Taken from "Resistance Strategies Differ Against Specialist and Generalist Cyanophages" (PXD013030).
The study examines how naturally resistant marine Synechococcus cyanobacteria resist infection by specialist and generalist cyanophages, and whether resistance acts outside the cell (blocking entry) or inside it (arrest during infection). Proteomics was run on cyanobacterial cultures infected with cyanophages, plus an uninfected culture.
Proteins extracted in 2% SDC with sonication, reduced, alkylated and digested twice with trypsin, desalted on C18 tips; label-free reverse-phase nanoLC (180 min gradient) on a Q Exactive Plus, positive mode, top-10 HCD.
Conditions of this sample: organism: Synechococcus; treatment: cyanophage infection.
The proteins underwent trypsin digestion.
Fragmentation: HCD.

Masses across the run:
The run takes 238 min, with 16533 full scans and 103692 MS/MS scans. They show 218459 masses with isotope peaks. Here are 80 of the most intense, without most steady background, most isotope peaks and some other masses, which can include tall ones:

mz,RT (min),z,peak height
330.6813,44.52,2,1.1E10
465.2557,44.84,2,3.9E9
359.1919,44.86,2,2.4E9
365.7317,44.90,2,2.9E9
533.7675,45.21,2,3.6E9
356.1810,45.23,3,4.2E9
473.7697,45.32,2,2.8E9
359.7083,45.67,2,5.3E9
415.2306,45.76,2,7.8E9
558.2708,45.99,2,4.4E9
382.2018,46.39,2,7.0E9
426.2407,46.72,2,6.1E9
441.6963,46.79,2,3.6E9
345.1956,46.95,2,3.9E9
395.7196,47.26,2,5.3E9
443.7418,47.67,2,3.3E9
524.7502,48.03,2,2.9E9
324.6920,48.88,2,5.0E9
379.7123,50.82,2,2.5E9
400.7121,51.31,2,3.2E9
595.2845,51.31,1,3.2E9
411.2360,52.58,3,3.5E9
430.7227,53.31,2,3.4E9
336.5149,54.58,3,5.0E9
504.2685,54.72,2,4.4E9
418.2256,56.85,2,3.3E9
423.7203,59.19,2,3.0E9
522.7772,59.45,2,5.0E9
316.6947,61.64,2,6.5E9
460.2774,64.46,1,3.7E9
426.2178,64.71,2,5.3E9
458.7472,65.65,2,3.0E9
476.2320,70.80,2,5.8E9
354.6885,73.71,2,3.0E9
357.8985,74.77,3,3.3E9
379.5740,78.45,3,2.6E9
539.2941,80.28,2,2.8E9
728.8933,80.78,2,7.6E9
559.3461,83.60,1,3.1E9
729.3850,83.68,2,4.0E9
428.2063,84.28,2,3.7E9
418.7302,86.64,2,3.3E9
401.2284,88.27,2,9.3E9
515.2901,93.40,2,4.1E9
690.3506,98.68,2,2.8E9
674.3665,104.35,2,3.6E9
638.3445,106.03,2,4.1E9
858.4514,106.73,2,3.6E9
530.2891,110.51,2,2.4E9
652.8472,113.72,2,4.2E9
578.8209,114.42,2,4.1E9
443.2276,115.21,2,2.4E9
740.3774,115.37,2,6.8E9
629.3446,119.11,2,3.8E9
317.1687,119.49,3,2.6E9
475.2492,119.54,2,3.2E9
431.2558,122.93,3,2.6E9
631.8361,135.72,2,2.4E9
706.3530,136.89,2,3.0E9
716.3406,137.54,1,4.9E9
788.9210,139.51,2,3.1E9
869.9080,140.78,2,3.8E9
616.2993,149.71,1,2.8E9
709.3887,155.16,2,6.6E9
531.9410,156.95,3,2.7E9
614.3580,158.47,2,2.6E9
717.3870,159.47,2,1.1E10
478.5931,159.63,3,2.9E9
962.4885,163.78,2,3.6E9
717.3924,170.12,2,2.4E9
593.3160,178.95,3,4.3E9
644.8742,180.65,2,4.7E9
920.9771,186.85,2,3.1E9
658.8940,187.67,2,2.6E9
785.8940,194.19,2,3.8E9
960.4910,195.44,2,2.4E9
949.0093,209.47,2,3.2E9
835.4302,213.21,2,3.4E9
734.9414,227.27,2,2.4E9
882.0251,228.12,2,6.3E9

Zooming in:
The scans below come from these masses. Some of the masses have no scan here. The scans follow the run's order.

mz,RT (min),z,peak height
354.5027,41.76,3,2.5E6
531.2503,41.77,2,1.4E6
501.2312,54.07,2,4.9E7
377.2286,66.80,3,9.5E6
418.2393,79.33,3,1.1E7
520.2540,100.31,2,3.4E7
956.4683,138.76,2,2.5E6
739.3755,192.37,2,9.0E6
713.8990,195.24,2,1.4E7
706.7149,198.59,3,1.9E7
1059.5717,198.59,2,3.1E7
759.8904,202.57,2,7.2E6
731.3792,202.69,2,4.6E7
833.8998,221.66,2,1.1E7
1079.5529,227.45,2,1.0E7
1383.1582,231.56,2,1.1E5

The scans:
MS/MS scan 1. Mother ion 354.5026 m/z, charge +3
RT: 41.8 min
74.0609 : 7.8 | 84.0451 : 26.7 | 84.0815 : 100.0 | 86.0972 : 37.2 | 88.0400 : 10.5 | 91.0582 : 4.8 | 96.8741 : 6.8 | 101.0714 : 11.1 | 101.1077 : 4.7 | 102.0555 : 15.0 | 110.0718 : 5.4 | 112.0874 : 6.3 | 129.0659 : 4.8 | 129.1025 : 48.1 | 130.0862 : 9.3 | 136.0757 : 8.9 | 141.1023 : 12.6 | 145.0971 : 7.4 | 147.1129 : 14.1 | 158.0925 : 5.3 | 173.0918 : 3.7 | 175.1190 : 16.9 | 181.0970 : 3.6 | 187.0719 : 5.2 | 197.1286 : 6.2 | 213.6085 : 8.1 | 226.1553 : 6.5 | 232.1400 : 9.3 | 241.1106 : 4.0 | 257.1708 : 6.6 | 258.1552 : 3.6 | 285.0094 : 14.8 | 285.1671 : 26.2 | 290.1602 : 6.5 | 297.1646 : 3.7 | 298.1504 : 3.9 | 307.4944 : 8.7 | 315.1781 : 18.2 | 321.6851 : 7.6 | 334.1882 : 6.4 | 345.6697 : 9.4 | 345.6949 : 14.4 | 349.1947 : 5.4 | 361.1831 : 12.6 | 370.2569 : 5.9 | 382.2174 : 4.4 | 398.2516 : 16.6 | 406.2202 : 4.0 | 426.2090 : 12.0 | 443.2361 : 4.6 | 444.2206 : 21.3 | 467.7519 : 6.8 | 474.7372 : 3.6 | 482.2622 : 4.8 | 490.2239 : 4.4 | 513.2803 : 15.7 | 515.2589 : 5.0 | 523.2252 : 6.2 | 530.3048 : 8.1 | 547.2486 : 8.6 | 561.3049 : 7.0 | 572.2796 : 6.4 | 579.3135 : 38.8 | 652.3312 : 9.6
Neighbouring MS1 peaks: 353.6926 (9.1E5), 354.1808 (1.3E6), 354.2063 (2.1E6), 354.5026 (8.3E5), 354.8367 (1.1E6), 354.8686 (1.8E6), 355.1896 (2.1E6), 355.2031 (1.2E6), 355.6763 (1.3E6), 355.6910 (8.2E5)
ID: RTGEAGEEGR
Estimated confidence: almost certain
Other contenders: none in contention
Fragment ions: T immonium 74.0609, E-H2O immonium 84.0451, E immonium 102.0555, R-NH3 immonium 112.0874, b3++ 158.0925, y1 175.1190, y3++ 181.0970, b4-H2O++ 213.6085, y2 232.1400, b2 258.1552, b3-H2O 297.1646, b3-NH3 298.1504, b3 315.1781, y3 361.1831, b4-H2O 426.2090, b4 444.2206, y4 490.2239, b5 515.2589, y5 547.2486, b6 572.2796

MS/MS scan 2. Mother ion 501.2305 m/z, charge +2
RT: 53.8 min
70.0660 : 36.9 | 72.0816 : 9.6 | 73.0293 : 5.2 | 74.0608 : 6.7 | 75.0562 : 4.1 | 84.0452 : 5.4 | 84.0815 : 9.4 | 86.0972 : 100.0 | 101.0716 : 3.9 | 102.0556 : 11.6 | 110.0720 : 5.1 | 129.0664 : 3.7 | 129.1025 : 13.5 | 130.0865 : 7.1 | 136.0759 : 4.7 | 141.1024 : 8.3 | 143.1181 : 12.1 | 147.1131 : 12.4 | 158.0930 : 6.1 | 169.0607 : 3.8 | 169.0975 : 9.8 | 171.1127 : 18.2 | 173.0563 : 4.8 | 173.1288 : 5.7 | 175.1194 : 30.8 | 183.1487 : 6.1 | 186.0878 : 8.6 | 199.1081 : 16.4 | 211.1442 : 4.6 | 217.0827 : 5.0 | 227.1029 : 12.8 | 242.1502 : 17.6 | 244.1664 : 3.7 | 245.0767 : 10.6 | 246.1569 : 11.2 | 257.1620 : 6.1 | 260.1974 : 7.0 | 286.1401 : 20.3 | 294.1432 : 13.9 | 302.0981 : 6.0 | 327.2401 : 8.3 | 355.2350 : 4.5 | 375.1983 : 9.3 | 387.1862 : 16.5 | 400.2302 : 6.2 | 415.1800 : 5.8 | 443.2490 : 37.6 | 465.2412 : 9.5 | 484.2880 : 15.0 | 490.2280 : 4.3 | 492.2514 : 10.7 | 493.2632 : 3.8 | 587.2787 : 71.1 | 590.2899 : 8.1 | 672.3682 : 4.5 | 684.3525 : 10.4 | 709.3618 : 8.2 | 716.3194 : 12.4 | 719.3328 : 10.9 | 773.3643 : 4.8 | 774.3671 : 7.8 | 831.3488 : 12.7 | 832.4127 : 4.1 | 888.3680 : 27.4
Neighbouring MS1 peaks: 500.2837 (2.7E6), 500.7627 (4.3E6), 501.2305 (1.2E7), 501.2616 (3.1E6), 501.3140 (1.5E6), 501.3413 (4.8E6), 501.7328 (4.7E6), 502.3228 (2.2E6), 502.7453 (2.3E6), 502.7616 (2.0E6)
ID: LGDEPDEAR
Estimated confidence: almost certain
Other contenders: none in contention
Fragment ions: P immonium 70.0660, E-H2O immonium 84.0452, L/I immonium 86.0972, E immonium 102.0556, a2 143.1181, y1-NH3 158.0930, b2 171.1127, int GD 173.0563, y1 175.1194, int EP-CO 199.1081, int DE-CO 217.0827, int EP 227.1029, int DE 245.0767, y2 246.1569, b3 286.1401, y5++ 294.1432, int GDE 302.0981, y3 375.1983, a4 387.1862, b4 415.1800, y4 490.2280, y5 587.2787, y6 716.3194, y7 831.3488, y8 888.3680

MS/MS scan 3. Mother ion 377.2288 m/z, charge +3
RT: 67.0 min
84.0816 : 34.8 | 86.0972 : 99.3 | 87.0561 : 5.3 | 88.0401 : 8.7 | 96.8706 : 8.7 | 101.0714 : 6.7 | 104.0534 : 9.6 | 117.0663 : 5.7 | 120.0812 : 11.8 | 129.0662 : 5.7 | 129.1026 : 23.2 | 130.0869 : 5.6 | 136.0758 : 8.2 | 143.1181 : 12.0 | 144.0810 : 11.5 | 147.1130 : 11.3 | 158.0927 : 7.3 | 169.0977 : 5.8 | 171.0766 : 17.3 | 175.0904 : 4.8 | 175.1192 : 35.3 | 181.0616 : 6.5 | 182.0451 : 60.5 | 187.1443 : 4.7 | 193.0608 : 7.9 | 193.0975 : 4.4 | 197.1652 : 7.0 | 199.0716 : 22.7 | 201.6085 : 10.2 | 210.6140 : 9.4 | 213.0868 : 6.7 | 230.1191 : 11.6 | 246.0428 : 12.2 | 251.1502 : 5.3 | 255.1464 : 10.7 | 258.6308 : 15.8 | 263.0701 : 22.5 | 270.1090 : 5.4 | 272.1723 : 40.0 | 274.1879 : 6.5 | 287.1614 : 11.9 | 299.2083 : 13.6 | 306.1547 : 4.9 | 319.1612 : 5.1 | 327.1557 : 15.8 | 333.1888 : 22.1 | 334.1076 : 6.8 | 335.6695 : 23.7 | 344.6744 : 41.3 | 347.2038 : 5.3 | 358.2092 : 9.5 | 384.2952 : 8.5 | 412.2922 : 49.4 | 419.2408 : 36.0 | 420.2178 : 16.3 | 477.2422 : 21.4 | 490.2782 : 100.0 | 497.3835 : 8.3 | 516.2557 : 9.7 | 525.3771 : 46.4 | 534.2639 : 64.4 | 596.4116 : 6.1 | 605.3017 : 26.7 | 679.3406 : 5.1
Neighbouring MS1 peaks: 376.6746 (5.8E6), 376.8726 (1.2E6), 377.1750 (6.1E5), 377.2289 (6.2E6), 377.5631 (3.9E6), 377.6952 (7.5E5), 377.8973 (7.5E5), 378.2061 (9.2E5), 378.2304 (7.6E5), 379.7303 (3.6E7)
ID: KGIILAGGSGTR
Estimated confidence: almost certain
Other contenders: none in contention
Fragment ions: K-NH3 immonium 84.0816, L/I immonium 86.0972, int AG-CO 101.0714, int AG 129.0662, y1-NH3 158.0927, b2-NH3 169.0977, y1 175.1192, y4-H2O++ 201.6085, y4++ 210.6140, y5-H2O++ 230.1191, y6-H2O++ 258.6308, b3 299.2083, y3 333.1888, a4 384.2952, b4 412.2922, y4 420.2178, y5 477.2422, a5 497.3835, y6-H2O 516.2557, b5 525.3771, y6 534.2639, b6 596.4116, y7 605.3017

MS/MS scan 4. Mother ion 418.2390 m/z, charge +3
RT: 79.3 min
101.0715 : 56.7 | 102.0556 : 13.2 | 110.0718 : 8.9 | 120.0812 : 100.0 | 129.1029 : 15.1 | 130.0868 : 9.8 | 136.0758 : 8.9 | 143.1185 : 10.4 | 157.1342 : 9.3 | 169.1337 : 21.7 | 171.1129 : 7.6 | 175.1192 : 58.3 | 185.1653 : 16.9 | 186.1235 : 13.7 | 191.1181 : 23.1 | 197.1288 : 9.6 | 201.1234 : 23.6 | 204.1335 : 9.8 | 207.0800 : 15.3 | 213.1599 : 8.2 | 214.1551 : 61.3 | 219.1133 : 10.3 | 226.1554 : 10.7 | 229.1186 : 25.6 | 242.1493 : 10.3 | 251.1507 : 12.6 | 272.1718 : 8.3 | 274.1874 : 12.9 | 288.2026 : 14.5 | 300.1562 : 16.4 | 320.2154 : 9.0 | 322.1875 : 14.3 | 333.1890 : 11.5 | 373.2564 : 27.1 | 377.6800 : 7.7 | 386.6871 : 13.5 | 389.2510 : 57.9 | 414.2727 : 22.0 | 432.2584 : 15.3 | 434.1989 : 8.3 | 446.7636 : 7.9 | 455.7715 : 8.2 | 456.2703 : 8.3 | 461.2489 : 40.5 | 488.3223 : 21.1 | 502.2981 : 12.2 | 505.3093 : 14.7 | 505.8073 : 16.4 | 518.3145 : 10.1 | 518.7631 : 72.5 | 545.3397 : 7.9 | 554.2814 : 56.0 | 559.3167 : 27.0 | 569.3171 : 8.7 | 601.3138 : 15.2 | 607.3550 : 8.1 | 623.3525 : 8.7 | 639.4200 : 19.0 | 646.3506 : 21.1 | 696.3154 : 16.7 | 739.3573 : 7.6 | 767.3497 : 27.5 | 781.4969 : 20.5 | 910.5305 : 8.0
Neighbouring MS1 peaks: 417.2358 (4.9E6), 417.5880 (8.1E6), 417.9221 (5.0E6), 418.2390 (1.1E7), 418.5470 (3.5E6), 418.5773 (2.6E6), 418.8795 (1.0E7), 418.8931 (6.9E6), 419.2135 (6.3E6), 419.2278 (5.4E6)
ID: IHAITASGEVVR
Estimated confidence: almost certain
Other contenders: none in contention
Fragment ions: E immonium 102.0556, H immonium 110.0718, y1 175.1192, b2 251.1507, y2 274.1874, b3 322.1875, y3 373.2564, y4 502.2981, b5-H2O 518.3145, y5 559.3167, b6 607.3550, y6 646.3506

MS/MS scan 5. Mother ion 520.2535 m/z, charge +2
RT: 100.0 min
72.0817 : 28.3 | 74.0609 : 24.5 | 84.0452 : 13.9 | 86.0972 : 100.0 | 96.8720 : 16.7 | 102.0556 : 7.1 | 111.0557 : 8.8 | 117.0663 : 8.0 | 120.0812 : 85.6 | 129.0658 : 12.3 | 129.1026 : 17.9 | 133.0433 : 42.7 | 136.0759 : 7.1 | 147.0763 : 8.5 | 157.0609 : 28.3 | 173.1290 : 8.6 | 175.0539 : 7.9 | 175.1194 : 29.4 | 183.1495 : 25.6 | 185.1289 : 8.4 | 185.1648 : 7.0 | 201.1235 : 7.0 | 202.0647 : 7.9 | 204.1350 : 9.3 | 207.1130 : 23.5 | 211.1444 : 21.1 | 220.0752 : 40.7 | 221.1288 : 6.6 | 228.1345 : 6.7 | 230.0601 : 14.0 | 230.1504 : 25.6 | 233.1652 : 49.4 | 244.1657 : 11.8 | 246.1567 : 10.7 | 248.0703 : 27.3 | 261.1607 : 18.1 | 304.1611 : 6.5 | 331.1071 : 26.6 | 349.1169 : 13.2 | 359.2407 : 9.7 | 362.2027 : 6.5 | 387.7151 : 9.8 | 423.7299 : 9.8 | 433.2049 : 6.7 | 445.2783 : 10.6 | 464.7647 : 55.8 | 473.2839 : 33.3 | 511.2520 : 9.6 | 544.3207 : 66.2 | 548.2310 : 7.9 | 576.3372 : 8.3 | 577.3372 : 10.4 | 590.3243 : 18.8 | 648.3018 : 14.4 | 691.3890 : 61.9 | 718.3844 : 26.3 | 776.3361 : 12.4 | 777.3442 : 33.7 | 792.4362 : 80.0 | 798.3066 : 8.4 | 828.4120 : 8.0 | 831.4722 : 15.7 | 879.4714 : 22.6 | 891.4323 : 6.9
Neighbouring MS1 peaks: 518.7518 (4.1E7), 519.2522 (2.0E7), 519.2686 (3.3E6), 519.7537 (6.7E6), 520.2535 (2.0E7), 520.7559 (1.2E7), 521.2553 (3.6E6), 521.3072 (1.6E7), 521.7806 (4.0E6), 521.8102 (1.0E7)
ID: C[Carbamidomethyl]STFANLAR
Estimated confidence: almost certain
Other contenders: none in contention
Fragment ions: T immonium 74.0609, L/I immonium 86.0972, F immonium 120.0812, a1 133.0433, y1 175.1194, int LA 185.1289, a2 220.0752, int NL 228.1345, b2-H2O 230.0601, y2 246.1567, b2 248.0703, b3-H2O 331.1071, b3 349.1169, y3 359.2407, y7-H2O++ 387.7151, y4 473.2839, precursor-H2O++ 511.2520, y5 544.3207, y6 691.3890, b7-H2O 776.3361, y7 792.4362, y8 879.4714

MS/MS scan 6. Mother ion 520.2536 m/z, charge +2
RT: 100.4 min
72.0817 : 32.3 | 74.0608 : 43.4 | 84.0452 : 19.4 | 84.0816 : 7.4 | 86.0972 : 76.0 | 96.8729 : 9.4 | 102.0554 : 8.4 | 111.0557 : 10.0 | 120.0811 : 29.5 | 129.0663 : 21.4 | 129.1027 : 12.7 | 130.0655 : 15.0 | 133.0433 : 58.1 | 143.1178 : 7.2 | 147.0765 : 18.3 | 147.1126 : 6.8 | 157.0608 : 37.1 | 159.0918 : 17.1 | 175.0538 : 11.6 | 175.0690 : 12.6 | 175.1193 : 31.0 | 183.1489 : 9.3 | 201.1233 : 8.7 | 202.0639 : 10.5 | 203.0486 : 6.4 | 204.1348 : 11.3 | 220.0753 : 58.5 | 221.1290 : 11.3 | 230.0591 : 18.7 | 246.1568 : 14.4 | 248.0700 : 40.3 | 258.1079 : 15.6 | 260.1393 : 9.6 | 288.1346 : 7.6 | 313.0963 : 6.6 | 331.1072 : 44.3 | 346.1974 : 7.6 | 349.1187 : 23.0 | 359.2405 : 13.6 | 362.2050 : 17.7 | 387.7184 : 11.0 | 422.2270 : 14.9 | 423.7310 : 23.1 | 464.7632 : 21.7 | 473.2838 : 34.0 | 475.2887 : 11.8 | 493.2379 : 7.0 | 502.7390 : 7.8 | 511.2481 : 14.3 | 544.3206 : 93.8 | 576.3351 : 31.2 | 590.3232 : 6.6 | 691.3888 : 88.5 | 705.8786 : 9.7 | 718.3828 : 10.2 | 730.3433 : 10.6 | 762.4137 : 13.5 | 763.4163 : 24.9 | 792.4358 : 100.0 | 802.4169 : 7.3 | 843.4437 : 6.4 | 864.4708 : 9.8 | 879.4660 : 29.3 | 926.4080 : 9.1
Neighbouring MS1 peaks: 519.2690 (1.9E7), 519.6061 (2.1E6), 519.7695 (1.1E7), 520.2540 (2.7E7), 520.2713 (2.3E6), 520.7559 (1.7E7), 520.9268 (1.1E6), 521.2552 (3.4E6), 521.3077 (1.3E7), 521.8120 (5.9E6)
The same precursor as scan 5 and at about the same time. Recurring here: that scan's y1, y2, y3, y4, y5, y6, y7 and y8.
ID: C[Carbamidomethyl]STFANLAR
Estimated confidence: almost certain
Other contenders: none in contention
Fragment ions: T immonium 74.0608, L/I immonium 86.0972, F immonium 120.0811, a1 133.0433, y1 175.1193, a2 220.0753, b2-H2O 230.0591, y2 246.1568, b2 248.0700, b3-H2O 331.1072, y6++ 346.1974, b3 349.1187, y3 359.2405, y7-H2O++ 387.7184, y4 473.2838, precursor-H2O++ 511.2481, y5 544.3206, y6 691.3888, y7 792.4358, y8 879.4660

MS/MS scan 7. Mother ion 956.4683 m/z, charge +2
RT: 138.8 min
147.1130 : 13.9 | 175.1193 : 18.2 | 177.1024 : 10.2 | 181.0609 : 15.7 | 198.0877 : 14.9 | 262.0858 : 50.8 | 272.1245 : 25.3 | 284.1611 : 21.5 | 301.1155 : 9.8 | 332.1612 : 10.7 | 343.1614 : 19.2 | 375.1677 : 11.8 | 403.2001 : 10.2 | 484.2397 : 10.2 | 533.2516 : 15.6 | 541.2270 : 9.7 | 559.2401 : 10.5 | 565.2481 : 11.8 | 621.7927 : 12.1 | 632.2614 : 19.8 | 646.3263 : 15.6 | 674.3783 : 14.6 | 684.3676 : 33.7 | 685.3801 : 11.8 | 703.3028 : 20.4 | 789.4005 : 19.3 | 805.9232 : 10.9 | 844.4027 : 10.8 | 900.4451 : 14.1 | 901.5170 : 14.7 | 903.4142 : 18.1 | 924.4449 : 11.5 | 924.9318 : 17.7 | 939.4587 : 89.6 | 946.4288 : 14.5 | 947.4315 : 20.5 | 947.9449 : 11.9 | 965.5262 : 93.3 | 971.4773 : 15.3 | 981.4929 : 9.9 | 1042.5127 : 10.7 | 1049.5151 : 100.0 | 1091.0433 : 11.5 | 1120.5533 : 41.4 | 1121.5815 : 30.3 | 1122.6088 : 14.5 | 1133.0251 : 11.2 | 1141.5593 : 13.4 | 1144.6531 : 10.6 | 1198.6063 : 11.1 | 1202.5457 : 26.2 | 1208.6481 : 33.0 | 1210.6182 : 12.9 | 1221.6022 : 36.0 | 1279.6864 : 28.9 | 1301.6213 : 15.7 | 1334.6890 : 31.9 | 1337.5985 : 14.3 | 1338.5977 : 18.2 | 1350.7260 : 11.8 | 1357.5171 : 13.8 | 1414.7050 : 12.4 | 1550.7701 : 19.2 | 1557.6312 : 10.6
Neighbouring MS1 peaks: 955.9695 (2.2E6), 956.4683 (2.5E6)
ID: ANDPYAASGVPALRPM[Oxidation]PPA selected as M+1
Estimated confidence: about even
Other contenders: none in contention
Fragment ions: y3 284.1611, b3 301.1155, b7 703.3028, y16++ 805.9232, b10 946.4288, b10 M+1 947.4315, y9 965.5262, y12-CH4SO 1144.6531, y12 1208.6481, y13 1279.6864, y14 1350.7260

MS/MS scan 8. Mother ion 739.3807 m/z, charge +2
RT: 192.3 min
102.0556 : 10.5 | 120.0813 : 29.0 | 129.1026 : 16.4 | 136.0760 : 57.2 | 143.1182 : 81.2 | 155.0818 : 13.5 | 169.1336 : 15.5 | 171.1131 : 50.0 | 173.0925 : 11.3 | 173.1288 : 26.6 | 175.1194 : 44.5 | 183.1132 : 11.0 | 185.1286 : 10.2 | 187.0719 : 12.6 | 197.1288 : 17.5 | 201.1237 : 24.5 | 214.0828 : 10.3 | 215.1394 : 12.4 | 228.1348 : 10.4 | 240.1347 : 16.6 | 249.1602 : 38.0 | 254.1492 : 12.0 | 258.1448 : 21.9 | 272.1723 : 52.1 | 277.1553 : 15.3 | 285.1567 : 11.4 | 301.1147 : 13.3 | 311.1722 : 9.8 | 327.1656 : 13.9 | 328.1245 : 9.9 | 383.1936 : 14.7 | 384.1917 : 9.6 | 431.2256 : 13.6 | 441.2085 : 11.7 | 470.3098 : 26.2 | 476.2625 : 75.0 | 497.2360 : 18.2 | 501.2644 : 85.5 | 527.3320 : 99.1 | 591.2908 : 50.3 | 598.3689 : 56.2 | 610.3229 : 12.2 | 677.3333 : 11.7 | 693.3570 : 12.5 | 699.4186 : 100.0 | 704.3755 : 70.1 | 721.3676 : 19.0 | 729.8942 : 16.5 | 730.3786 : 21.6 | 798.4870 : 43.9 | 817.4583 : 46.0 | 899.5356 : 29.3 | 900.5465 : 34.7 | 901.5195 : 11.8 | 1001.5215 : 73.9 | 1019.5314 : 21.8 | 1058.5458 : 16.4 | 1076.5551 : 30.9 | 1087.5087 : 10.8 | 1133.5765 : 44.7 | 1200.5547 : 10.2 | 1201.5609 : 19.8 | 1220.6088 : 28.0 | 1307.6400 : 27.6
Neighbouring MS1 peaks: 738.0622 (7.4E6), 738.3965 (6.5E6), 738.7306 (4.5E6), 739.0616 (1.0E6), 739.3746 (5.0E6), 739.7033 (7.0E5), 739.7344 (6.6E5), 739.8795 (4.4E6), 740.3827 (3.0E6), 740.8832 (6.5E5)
ID: GLSSGGW[Oxidation]LLDGFPR
Estimated confidence: highly likely
Other contenders: none in contention
Fragment ions: F immonium 120.0813, a2 143.1182, b2 171.1131, int LS-CO 173.1288, y1 175.1194, int LS-H2O 183.1132, int LS 201.1237, b3-H2O 240.1347, b3 258.1448, y2 272.1723, b4-H2O 327.1656, b5-H2O 384.1917, b6-H2O 441.2085, y4 476.2625, y8-H2O++ 501.2644, y5 591.2908, y6 704.3755, precursor-H2O++ 730.3786, y7 817.4583, y8-H2O 1001.5215, y8 1019.5314, y9-H2O 1058.5458, y9 1076.5551, y10 1133.5765, y11 1220.6088, y12 1307.6400

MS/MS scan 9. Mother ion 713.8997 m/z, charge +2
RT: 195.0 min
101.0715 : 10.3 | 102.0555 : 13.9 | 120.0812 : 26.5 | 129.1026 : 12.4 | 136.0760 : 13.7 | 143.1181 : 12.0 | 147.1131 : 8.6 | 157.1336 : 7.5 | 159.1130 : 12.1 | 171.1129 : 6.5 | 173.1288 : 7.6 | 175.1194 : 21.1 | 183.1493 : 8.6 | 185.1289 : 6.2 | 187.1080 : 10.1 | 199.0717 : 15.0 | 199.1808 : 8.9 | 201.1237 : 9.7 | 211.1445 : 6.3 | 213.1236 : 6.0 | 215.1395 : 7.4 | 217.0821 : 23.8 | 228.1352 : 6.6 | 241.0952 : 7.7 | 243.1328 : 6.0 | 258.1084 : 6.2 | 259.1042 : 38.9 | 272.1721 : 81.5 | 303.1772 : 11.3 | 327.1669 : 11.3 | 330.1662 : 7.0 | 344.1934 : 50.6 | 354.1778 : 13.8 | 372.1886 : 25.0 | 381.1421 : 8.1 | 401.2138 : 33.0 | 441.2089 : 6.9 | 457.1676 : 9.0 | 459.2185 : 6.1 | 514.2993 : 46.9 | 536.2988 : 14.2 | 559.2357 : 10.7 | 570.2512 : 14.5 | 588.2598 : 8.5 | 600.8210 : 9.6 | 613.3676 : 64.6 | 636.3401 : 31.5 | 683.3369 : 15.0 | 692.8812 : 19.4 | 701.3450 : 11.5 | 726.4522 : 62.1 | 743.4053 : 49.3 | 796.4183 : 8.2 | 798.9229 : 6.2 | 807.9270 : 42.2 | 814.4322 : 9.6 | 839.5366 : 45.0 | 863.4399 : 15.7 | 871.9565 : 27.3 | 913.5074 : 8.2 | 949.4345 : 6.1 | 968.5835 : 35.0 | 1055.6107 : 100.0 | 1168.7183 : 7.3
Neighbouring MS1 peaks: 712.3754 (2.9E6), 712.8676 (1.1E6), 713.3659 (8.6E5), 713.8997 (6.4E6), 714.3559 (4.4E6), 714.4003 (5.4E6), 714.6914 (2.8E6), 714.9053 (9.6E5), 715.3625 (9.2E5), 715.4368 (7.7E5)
ID: SGGGLSELLVLEPR
Estimated confidence: almost certain
Other contenders: none in contention
Fragment ions: E immonium 102.0555, int GL-CO 143.1181, int GL 171.1129, int LS-CO 173.1288, y1 175.1194, int SE-H2O 199.0717, int LS 201.1237, int EL-CO 215.1395, int SE 217.0821, int GGL 228.1352, b4-H2O 241.0952, int EL 243.1328, b4 259.1042, y2 272.1721, int LSE 330.1662, a5 344.1934, b5-H2O 354.1778, b5 372.1886, y3 401.2138, b6-H2O 441.2089, b6 459.2185, y4 514.2993, b7-H2O 570.2512, b7 588.2598, y5 613.3676, b8-H2O 683.3369, b8 701.3450, y6 726.4522, b9-H2O 796.4183, b9 814.4322, y7 839.5366, b10 913.5074, y8 968.5835, y9 1055.6107

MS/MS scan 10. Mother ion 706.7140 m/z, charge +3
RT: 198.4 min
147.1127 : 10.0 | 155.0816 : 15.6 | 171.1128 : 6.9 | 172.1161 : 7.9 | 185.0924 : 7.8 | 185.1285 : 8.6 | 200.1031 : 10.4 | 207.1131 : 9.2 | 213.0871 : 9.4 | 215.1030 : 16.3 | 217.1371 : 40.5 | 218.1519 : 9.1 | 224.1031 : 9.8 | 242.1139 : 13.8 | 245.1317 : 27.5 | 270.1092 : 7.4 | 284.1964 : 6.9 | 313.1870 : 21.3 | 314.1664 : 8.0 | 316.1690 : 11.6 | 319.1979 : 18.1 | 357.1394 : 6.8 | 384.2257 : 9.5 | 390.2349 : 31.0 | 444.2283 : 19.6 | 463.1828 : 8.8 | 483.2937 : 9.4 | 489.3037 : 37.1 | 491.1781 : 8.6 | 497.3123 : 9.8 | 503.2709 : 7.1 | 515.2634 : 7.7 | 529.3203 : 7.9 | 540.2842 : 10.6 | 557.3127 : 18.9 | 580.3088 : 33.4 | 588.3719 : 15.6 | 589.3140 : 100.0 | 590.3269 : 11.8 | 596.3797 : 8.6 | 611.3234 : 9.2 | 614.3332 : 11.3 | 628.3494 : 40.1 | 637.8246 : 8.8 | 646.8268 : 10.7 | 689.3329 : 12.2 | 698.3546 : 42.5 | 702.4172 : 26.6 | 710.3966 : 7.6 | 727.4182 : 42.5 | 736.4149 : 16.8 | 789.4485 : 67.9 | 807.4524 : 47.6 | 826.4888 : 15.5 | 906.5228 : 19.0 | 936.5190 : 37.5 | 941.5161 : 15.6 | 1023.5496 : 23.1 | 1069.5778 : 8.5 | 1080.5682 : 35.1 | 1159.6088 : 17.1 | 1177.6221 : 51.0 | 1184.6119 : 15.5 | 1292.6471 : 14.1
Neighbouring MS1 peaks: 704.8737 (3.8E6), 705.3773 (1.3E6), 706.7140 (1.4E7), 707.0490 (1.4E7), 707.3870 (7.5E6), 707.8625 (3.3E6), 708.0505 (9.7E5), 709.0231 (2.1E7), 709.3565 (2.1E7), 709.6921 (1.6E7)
ID: MLAQLAVVDPGSFSNVVATAK
Estimated confidence: almost certain
Other contenders: none in contention
Fragment ions: y1 147.1127, int PG 155.0816, int AV 171.1128, int DP-CO 185.0924, int LA 185.1285, int AQ 200.1031, int DP 213.0871, int VD 215.1030, a2 217.1371, y2 218.1519, int PGS-H2O 224.1031, int PGS 242.1139, b2 245.1317, int DPG 270.1092, int LAV 284.1964, int LAQ 313.1870, b3 316.1690, y3 319.1979, int DPGS 357.1394, int AQLA 384.2257, y4 390.2349, b4 444.2283, y5 489.3037, y10-H2O++ 503.2709, a5 529.3203, b5-NH3 540.2842, b5 557.3127, y12-H2O++ 580.3088, y6 588.3719, y12++ 589.3140, b6-NH3 611.3234, b6 628.3494, y13-H2O++ 637.8246, y13++ 646.8268, y7 702.4172, b7-NH3 710.3966, b7 727.4182, y8 789.4485, b8 826.4888, y9 936.5190, b9 941.5161, y10 1023.5496, y11 1080.5682, y12-H2O 1159.6088, y12 1177.6221, y13 1292.6471

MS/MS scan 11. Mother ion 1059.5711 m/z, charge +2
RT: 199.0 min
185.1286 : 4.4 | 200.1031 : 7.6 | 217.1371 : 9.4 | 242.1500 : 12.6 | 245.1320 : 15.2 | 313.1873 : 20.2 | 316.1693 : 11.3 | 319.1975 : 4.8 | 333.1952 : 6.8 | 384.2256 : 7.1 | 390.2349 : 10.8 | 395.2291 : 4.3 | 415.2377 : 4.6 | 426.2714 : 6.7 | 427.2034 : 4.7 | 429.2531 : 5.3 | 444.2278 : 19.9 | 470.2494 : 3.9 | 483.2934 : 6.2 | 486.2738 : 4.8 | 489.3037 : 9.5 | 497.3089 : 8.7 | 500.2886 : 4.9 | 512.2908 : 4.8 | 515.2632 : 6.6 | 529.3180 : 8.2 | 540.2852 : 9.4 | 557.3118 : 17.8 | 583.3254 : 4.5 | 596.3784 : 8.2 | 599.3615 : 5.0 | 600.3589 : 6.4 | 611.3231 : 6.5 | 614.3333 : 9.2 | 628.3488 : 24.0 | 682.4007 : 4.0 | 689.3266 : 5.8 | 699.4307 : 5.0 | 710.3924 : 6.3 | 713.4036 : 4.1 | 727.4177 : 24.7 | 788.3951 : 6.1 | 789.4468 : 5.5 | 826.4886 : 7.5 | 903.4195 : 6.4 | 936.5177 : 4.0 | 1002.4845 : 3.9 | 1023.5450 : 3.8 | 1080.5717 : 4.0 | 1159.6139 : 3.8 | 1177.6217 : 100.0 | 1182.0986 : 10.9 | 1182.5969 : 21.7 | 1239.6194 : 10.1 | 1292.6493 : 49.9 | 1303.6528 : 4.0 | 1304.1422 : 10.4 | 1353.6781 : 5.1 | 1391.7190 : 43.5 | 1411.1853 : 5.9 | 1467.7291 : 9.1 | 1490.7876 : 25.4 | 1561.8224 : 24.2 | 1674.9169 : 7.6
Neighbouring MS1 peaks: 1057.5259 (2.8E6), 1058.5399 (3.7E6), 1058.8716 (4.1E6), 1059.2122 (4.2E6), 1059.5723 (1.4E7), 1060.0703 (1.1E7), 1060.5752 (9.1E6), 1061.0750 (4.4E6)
The same neutral mass as scan 10, at another charge. Shared peaks include scan 10's y4, y5, y8, y9, y10, y11, y12 and y13.
ID: MLAQLAVVDPGSFSNVVATAK
Estimated confidence: almost certain
Other contenders: none in contention
Fragment ions: int LA 185.1286, int AQ 200.1031, a2 217.1371, int QL 242.1500, b2 245.1320, int LAQ 313.1873, b3 316.1693, y3 319.1975, int AQLA 384.2256, y4 390.2349, int LAQL 426.2714, b4-NH3 427.2034, b4 444.2278, y5 489.3037, a5 529.3180, b5-NH3 540.2852, b5 557.3118, b6-NH3 611.3231, b6 628.3488, b7-NH3 710.3924, b7 727.4177, y8 789.4468, b8 826.4886, y9 936.5177, y10 1023.5450, y11 1080.5717, y12-H2O 1159.6139, y12 1177.6217, y13 1292.6493, y14 1391.7190, y15 1490.7876, y16 1561.8224, y17 1674.9169

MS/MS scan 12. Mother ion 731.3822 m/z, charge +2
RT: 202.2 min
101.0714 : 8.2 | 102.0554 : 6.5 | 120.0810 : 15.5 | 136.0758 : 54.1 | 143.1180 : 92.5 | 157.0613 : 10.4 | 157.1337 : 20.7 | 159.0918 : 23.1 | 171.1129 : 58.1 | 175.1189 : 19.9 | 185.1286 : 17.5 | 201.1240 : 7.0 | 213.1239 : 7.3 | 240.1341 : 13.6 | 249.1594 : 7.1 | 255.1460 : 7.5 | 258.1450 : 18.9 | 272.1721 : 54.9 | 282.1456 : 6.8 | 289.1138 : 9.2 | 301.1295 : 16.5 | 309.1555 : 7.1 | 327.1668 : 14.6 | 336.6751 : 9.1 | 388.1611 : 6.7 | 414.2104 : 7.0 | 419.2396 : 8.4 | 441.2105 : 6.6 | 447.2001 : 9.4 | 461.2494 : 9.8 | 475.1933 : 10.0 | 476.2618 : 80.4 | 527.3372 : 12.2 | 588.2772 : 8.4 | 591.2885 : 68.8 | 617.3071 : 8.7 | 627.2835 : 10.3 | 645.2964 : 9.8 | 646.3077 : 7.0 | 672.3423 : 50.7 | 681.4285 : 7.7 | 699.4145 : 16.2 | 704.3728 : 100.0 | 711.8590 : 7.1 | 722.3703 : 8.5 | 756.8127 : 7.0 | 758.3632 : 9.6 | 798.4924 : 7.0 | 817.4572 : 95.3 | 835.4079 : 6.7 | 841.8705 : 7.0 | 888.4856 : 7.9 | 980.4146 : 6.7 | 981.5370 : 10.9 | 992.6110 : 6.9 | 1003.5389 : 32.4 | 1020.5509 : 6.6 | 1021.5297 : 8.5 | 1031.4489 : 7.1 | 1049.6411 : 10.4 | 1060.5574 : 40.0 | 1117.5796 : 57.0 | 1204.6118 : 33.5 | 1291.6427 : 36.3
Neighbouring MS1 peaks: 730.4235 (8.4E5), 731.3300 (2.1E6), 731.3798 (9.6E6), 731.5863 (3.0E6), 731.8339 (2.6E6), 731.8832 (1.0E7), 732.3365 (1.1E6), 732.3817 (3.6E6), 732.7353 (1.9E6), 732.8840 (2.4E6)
Compared with scan 8, this peptide measures about 16.00 Da lighter. The peaks in common include scan 8's b2, b3, y1, y2, y4, y5, y6 and y7. Shifted by that mass: scan 8's y8 to 1003.5389, y9 to 1060.5574, y10 to 1117.5796, y11 to 1204.6118, y12 to 1291.6427.
ID: GLSSGGWLLDGFPR
Estimated confidence: almost certain
Other contenders: none in contention
Fragment ions: F immonium 120.0810, a2 143.1180, W immonium 159.0918, b2 171.1129, y1 175.1189, int LS 201.1240, b3-H2O 240.1341, y2-NH3 255.1460, b3 258.1450, y2 272.1721, int SSGG 289.1138, int GGW 301.1295, b4-H2O 327.1668, int SGGW 388.1611, int GGWL 414.2104, y3 419.2396, b6-H2O 441.2105, y4 476.2618, y5 591.2885, a7 617.3071, b7-H2O 627.2835, b7 645.2964, y6 704.3728, precursor-H2O++ 722.3703, y7 817.4572, y8 1003.5389, y9 1060.5574, y10 1117.5796, y11 1204.6118, y12 1291.6427

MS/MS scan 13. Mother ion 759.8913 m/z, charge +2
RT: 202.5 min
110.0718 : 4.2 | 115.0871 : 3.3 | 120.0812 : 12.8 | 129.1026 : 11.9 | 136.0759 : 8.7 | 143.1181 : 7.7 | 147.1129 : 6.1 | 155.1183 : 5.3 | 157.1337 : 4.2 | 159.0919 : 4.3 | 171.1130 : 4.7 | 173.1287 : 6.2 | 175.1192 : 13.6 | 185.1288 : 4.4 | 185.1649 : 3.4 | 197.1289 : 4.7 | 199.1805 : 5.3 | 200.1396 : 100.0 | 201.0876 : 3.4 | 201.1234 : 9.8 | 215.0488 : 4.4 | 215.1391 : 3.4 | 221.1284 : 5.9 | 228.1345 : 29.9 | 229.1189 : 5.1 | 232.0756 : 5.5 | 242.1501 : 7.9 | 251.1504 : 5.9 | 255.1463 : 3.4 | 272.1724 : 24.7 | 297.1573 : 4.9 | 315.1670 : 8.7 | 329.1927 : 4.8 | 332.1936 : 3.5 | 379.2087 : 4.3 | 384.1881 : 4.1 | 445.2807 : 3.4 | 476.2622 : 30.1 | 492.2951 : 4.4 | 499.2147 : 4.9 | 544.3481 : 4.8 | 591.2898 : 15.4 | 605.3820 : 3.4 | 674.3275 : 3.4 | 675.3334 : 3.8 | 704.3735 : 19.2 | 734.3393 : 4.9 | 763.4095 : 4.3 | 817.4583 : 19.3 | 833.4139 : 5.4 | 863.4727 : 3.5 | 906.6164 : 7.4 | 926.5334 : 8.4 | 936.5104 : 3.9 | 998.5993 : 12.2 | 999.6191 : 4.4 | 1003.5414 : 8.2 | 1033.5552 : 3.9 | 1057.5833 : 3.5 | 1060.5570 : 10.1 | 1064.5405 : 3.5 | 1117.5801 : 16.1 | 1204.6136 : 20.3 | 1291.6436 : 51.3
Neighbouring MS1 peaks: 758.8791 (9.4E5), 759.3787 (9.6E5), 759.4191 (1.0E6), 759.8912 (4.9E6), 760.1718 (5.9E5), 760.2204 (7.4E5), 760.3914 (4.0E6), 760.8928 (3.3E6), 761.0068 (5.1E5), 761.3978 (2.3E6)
Against scan 12, this peptide measures about 57.02 Da heavier. Recurring here: that scan's y5, y6, y7, y8, y9, y10, y11 and y12. Moved by the same mass: that scan's b2 to 228.1345, b3 to 315.1670.
ID: [Carbamidomethyl]-GLSSGGWLLDGFPR
Estimated confidence: about even
Other contenders: none in contention
Fragment ions: F immonium 120.0812, W immonium 159.0919, int LS-CO 173.1287, y1 175.1192, a2 200.1396, int LS 201.1234, b2 228.1345, int LD 229.1189, y2-NH3 255.1463, y2 272.1724, b3-H2O 297.1573, b3 315.1670, b4-H2O 384.1881, y4 476.2622, y5 591.2898, y6 704.3735, y7 817.4583, y8 1003.5414, y9 1060.5570, y10 1117.5801, y11 1204.6136, y12 1291.6436

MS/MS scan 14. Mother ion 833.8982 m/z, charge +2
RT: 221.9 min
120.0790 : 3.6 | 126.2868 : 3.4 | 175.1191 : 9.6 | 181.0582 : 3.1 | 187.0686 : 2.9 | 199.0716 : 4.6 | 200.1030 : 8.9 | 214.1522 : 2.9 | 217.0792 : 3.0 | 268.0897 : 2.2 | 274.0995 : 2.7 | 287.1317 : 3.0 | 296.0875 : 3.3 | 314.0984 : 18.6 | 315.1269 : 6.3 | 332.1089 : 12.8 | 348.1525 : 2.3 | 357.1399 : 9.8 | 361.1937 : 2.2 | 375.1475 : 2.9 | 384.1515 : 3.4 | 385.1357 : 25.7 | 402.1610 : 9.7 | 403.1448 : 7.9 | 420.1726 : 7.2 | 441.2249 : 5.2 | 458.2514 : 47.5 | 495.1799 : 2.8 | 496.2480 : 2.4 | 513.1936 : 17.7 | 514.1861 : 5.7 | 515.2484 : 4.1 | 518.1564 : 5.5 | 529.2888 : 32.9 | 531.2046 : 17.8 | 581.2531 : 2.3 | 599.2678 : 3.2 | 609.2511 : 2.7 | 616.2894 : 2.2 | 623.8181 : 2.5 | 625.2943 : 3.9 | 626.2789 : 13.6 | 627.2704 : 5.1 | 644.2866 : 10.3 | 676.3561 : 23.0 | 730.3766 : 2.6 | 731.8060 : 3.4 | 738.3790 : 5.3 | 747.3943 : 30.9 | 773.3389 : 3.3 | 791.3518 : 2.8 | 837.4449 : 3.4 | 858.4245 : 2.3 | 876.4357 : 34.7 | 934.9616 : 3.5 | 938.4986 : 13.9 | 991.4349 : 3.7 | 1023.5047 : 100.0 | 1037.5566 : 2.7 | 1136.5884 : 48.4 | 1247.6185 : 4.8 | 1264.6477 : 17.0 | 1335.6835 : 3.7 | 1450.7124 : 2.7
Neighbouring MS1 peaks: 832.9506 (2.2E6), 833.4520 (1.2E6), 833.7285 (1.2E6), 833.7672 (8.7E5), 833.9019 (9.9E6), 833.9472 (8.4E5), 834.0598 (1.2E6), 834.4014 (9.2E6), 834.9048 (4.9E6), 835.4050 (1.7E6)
ID: ESDAQIFEAFAPWR
Estimated confidence: almost certain
Other contenders: none in contention
Fragment ions: F immonium 120.0790, y1 175.1191, b2-H2O 199.0716, int AQ 200.1030, b2 217.0792, b3-H2O 314.0984, b3 332.1089, int FEA 348.1525, b4-H2O 385.1357, int SDAQ 402.1610, b4 403.1448, y3-NH3 441.2249, y3 458.2514, b5-H2O 513.1936, y4 529.2888, b5 531.2046, a6 616.2894, y10-H2O++ 623.8181, b6-H2O 626.2789, b6 644.2866, y5 676.3561, y6 747.3943, b7-H2O 773.3389, b7 791.3518, y7-H2O 858.4245, y7 876.4357, b9 991.4349, y8 1023.5047, y9 1136.5884, y10-NH3 1247.6185, y10 1264.6477, y11 1335.6835, y12 1450.7124

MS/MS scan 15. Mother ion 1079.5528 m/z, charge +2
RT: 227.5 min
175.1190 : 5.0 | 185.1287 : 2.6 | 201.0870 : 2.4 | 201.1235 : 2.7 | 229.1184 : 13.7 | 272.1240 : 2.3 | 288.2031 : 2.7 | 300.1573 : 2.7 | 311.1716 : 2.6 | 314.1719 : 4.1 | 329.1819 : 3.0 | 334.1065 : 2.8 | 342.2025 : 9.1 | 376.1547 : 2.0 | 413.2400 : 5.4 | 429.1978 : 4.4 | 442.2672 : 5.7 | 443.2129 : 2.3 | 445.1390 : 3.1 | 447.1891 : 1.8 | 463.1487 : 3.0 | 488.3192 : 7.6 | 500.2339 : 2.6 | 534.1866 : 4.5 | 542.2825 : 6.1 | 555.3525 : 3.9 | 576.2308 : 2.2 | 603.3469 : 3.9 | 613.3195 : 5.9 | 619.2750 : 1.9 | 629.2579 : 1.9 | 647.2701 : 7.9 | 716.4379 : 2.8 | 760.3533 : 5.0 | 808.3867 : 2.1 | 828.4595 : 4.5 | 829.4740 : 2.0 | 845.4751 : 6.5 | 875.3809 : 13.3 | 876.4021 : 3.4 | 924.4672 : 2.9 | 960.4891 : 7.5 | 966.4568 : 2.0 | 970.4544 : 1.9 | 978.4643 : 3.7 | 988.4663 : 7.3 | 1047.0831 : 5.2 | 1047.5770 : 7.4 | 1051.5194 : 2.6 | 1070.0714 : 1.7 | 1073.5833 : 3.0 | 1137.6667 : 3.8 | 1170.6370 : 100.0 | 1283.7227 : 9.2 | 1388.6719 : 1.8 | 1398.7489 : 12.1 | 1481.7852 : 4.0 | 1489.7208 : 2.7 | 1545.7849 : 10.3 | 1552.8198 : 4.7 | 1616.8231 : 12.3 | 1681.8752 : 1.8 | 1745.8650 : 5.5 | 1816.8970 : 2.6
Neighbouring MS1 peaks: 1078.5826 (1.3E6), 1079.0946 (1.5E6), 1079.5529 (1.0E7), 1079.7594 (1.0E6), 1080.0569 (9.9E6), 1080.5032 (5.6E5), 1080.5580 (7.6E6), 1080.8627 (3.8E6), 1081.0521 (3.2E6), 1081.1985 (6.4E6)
ID: VEIAEAM[Oxidation]DIPLDELDSLLR
Estimated confidence: almost certain
Other contenders: none in contention
Fragment ions: y1 175.1190, int IA 185.1287, int AE 201.0870, a2 201.1235, b2 229.1184, int AEA 272.1240, y2 288.2031, int EIA 314.1719, int AM[Oxidation]D 334.1065, b3 342.2025, int M[Oxidation]DI 376.1547, b4 413.2400, int EIAE 443.2129, int AM[Oxidation]DI 447.1891, int EAM[Oxidation]D 463.1487, y4 488.3192, b5 542.2825, y5 603.3469, b6 613.3195, b7 760.3533, y7 845.4751, b8 875.3809, b9-CH4SO 924.4672, b9-H2O 970.4544, b9 988.4663, y9 1073.5833, y10 1170.6370, y11 1283.7227, y12 1398.7489, y13-CH4SO 1481.7852, y13 1545.7849, y14-CH4SO 1552.8198, y14 1616.8231, y15-CH4SO 1681.8752, y15 1745.8650, y16 1816.8970

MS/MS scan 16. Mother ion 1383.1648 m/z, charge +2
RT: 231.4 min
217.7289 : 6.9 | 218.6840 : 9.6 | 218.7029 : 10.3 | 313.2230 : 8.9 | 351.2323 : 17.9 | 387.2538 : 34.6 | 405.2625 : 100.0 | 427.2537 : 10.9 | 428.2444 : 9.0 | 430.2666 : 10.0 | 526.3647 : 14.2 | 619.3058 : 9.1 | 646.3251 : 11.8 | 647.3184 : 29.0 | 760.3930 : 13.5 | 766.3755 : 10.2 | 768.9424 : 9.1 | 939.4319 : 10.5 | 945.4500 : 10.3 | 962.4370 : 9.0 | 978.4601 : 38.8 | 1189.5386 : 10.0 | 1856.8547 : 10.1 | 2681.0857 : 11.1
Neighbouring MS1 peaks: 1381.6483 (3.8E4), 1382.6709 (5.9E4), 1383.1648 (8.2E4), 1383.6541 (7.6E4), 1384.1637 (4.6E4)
ID: unassigned

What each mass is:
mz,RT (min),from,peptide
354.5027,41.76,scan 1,RTGEAGEEGR
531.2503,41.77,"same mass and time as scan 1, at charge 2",RTGEAGEEGR
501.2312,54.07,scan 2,LGDEPDEAR
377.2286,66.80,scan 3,KGIILAGGSGTR
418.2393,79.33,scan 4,IHAITASGEVVR
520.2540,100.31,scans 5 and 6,C[Carbamidomethyl]STFANLAR
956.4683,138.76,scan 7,ANDPYAASGVPALRPM[Oxidation]PPA selected as M+1 (uncertain)
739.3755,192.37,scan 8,GLSSGGW[Oxidation]LLDGFPR
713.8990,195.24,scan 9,SGGGLSELLVLEPR
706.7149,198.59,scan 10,MLAQLAVVDPGSFSNVVATAK
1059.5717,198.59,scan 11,MLAQLAVVDPGSFSNVVATAK
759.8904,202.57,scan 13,[Carbamidomethyl]-GLSSGGWLLDGFPR (uncertain)
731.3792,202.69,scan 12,GLSSGGWLLDGFPR
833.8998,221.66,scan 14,ESDAQIFEAFAPWR
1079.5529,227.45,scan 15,VEIAEAM[Oxidation]DIPLDELDSLLR
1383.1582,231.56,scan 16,unassigned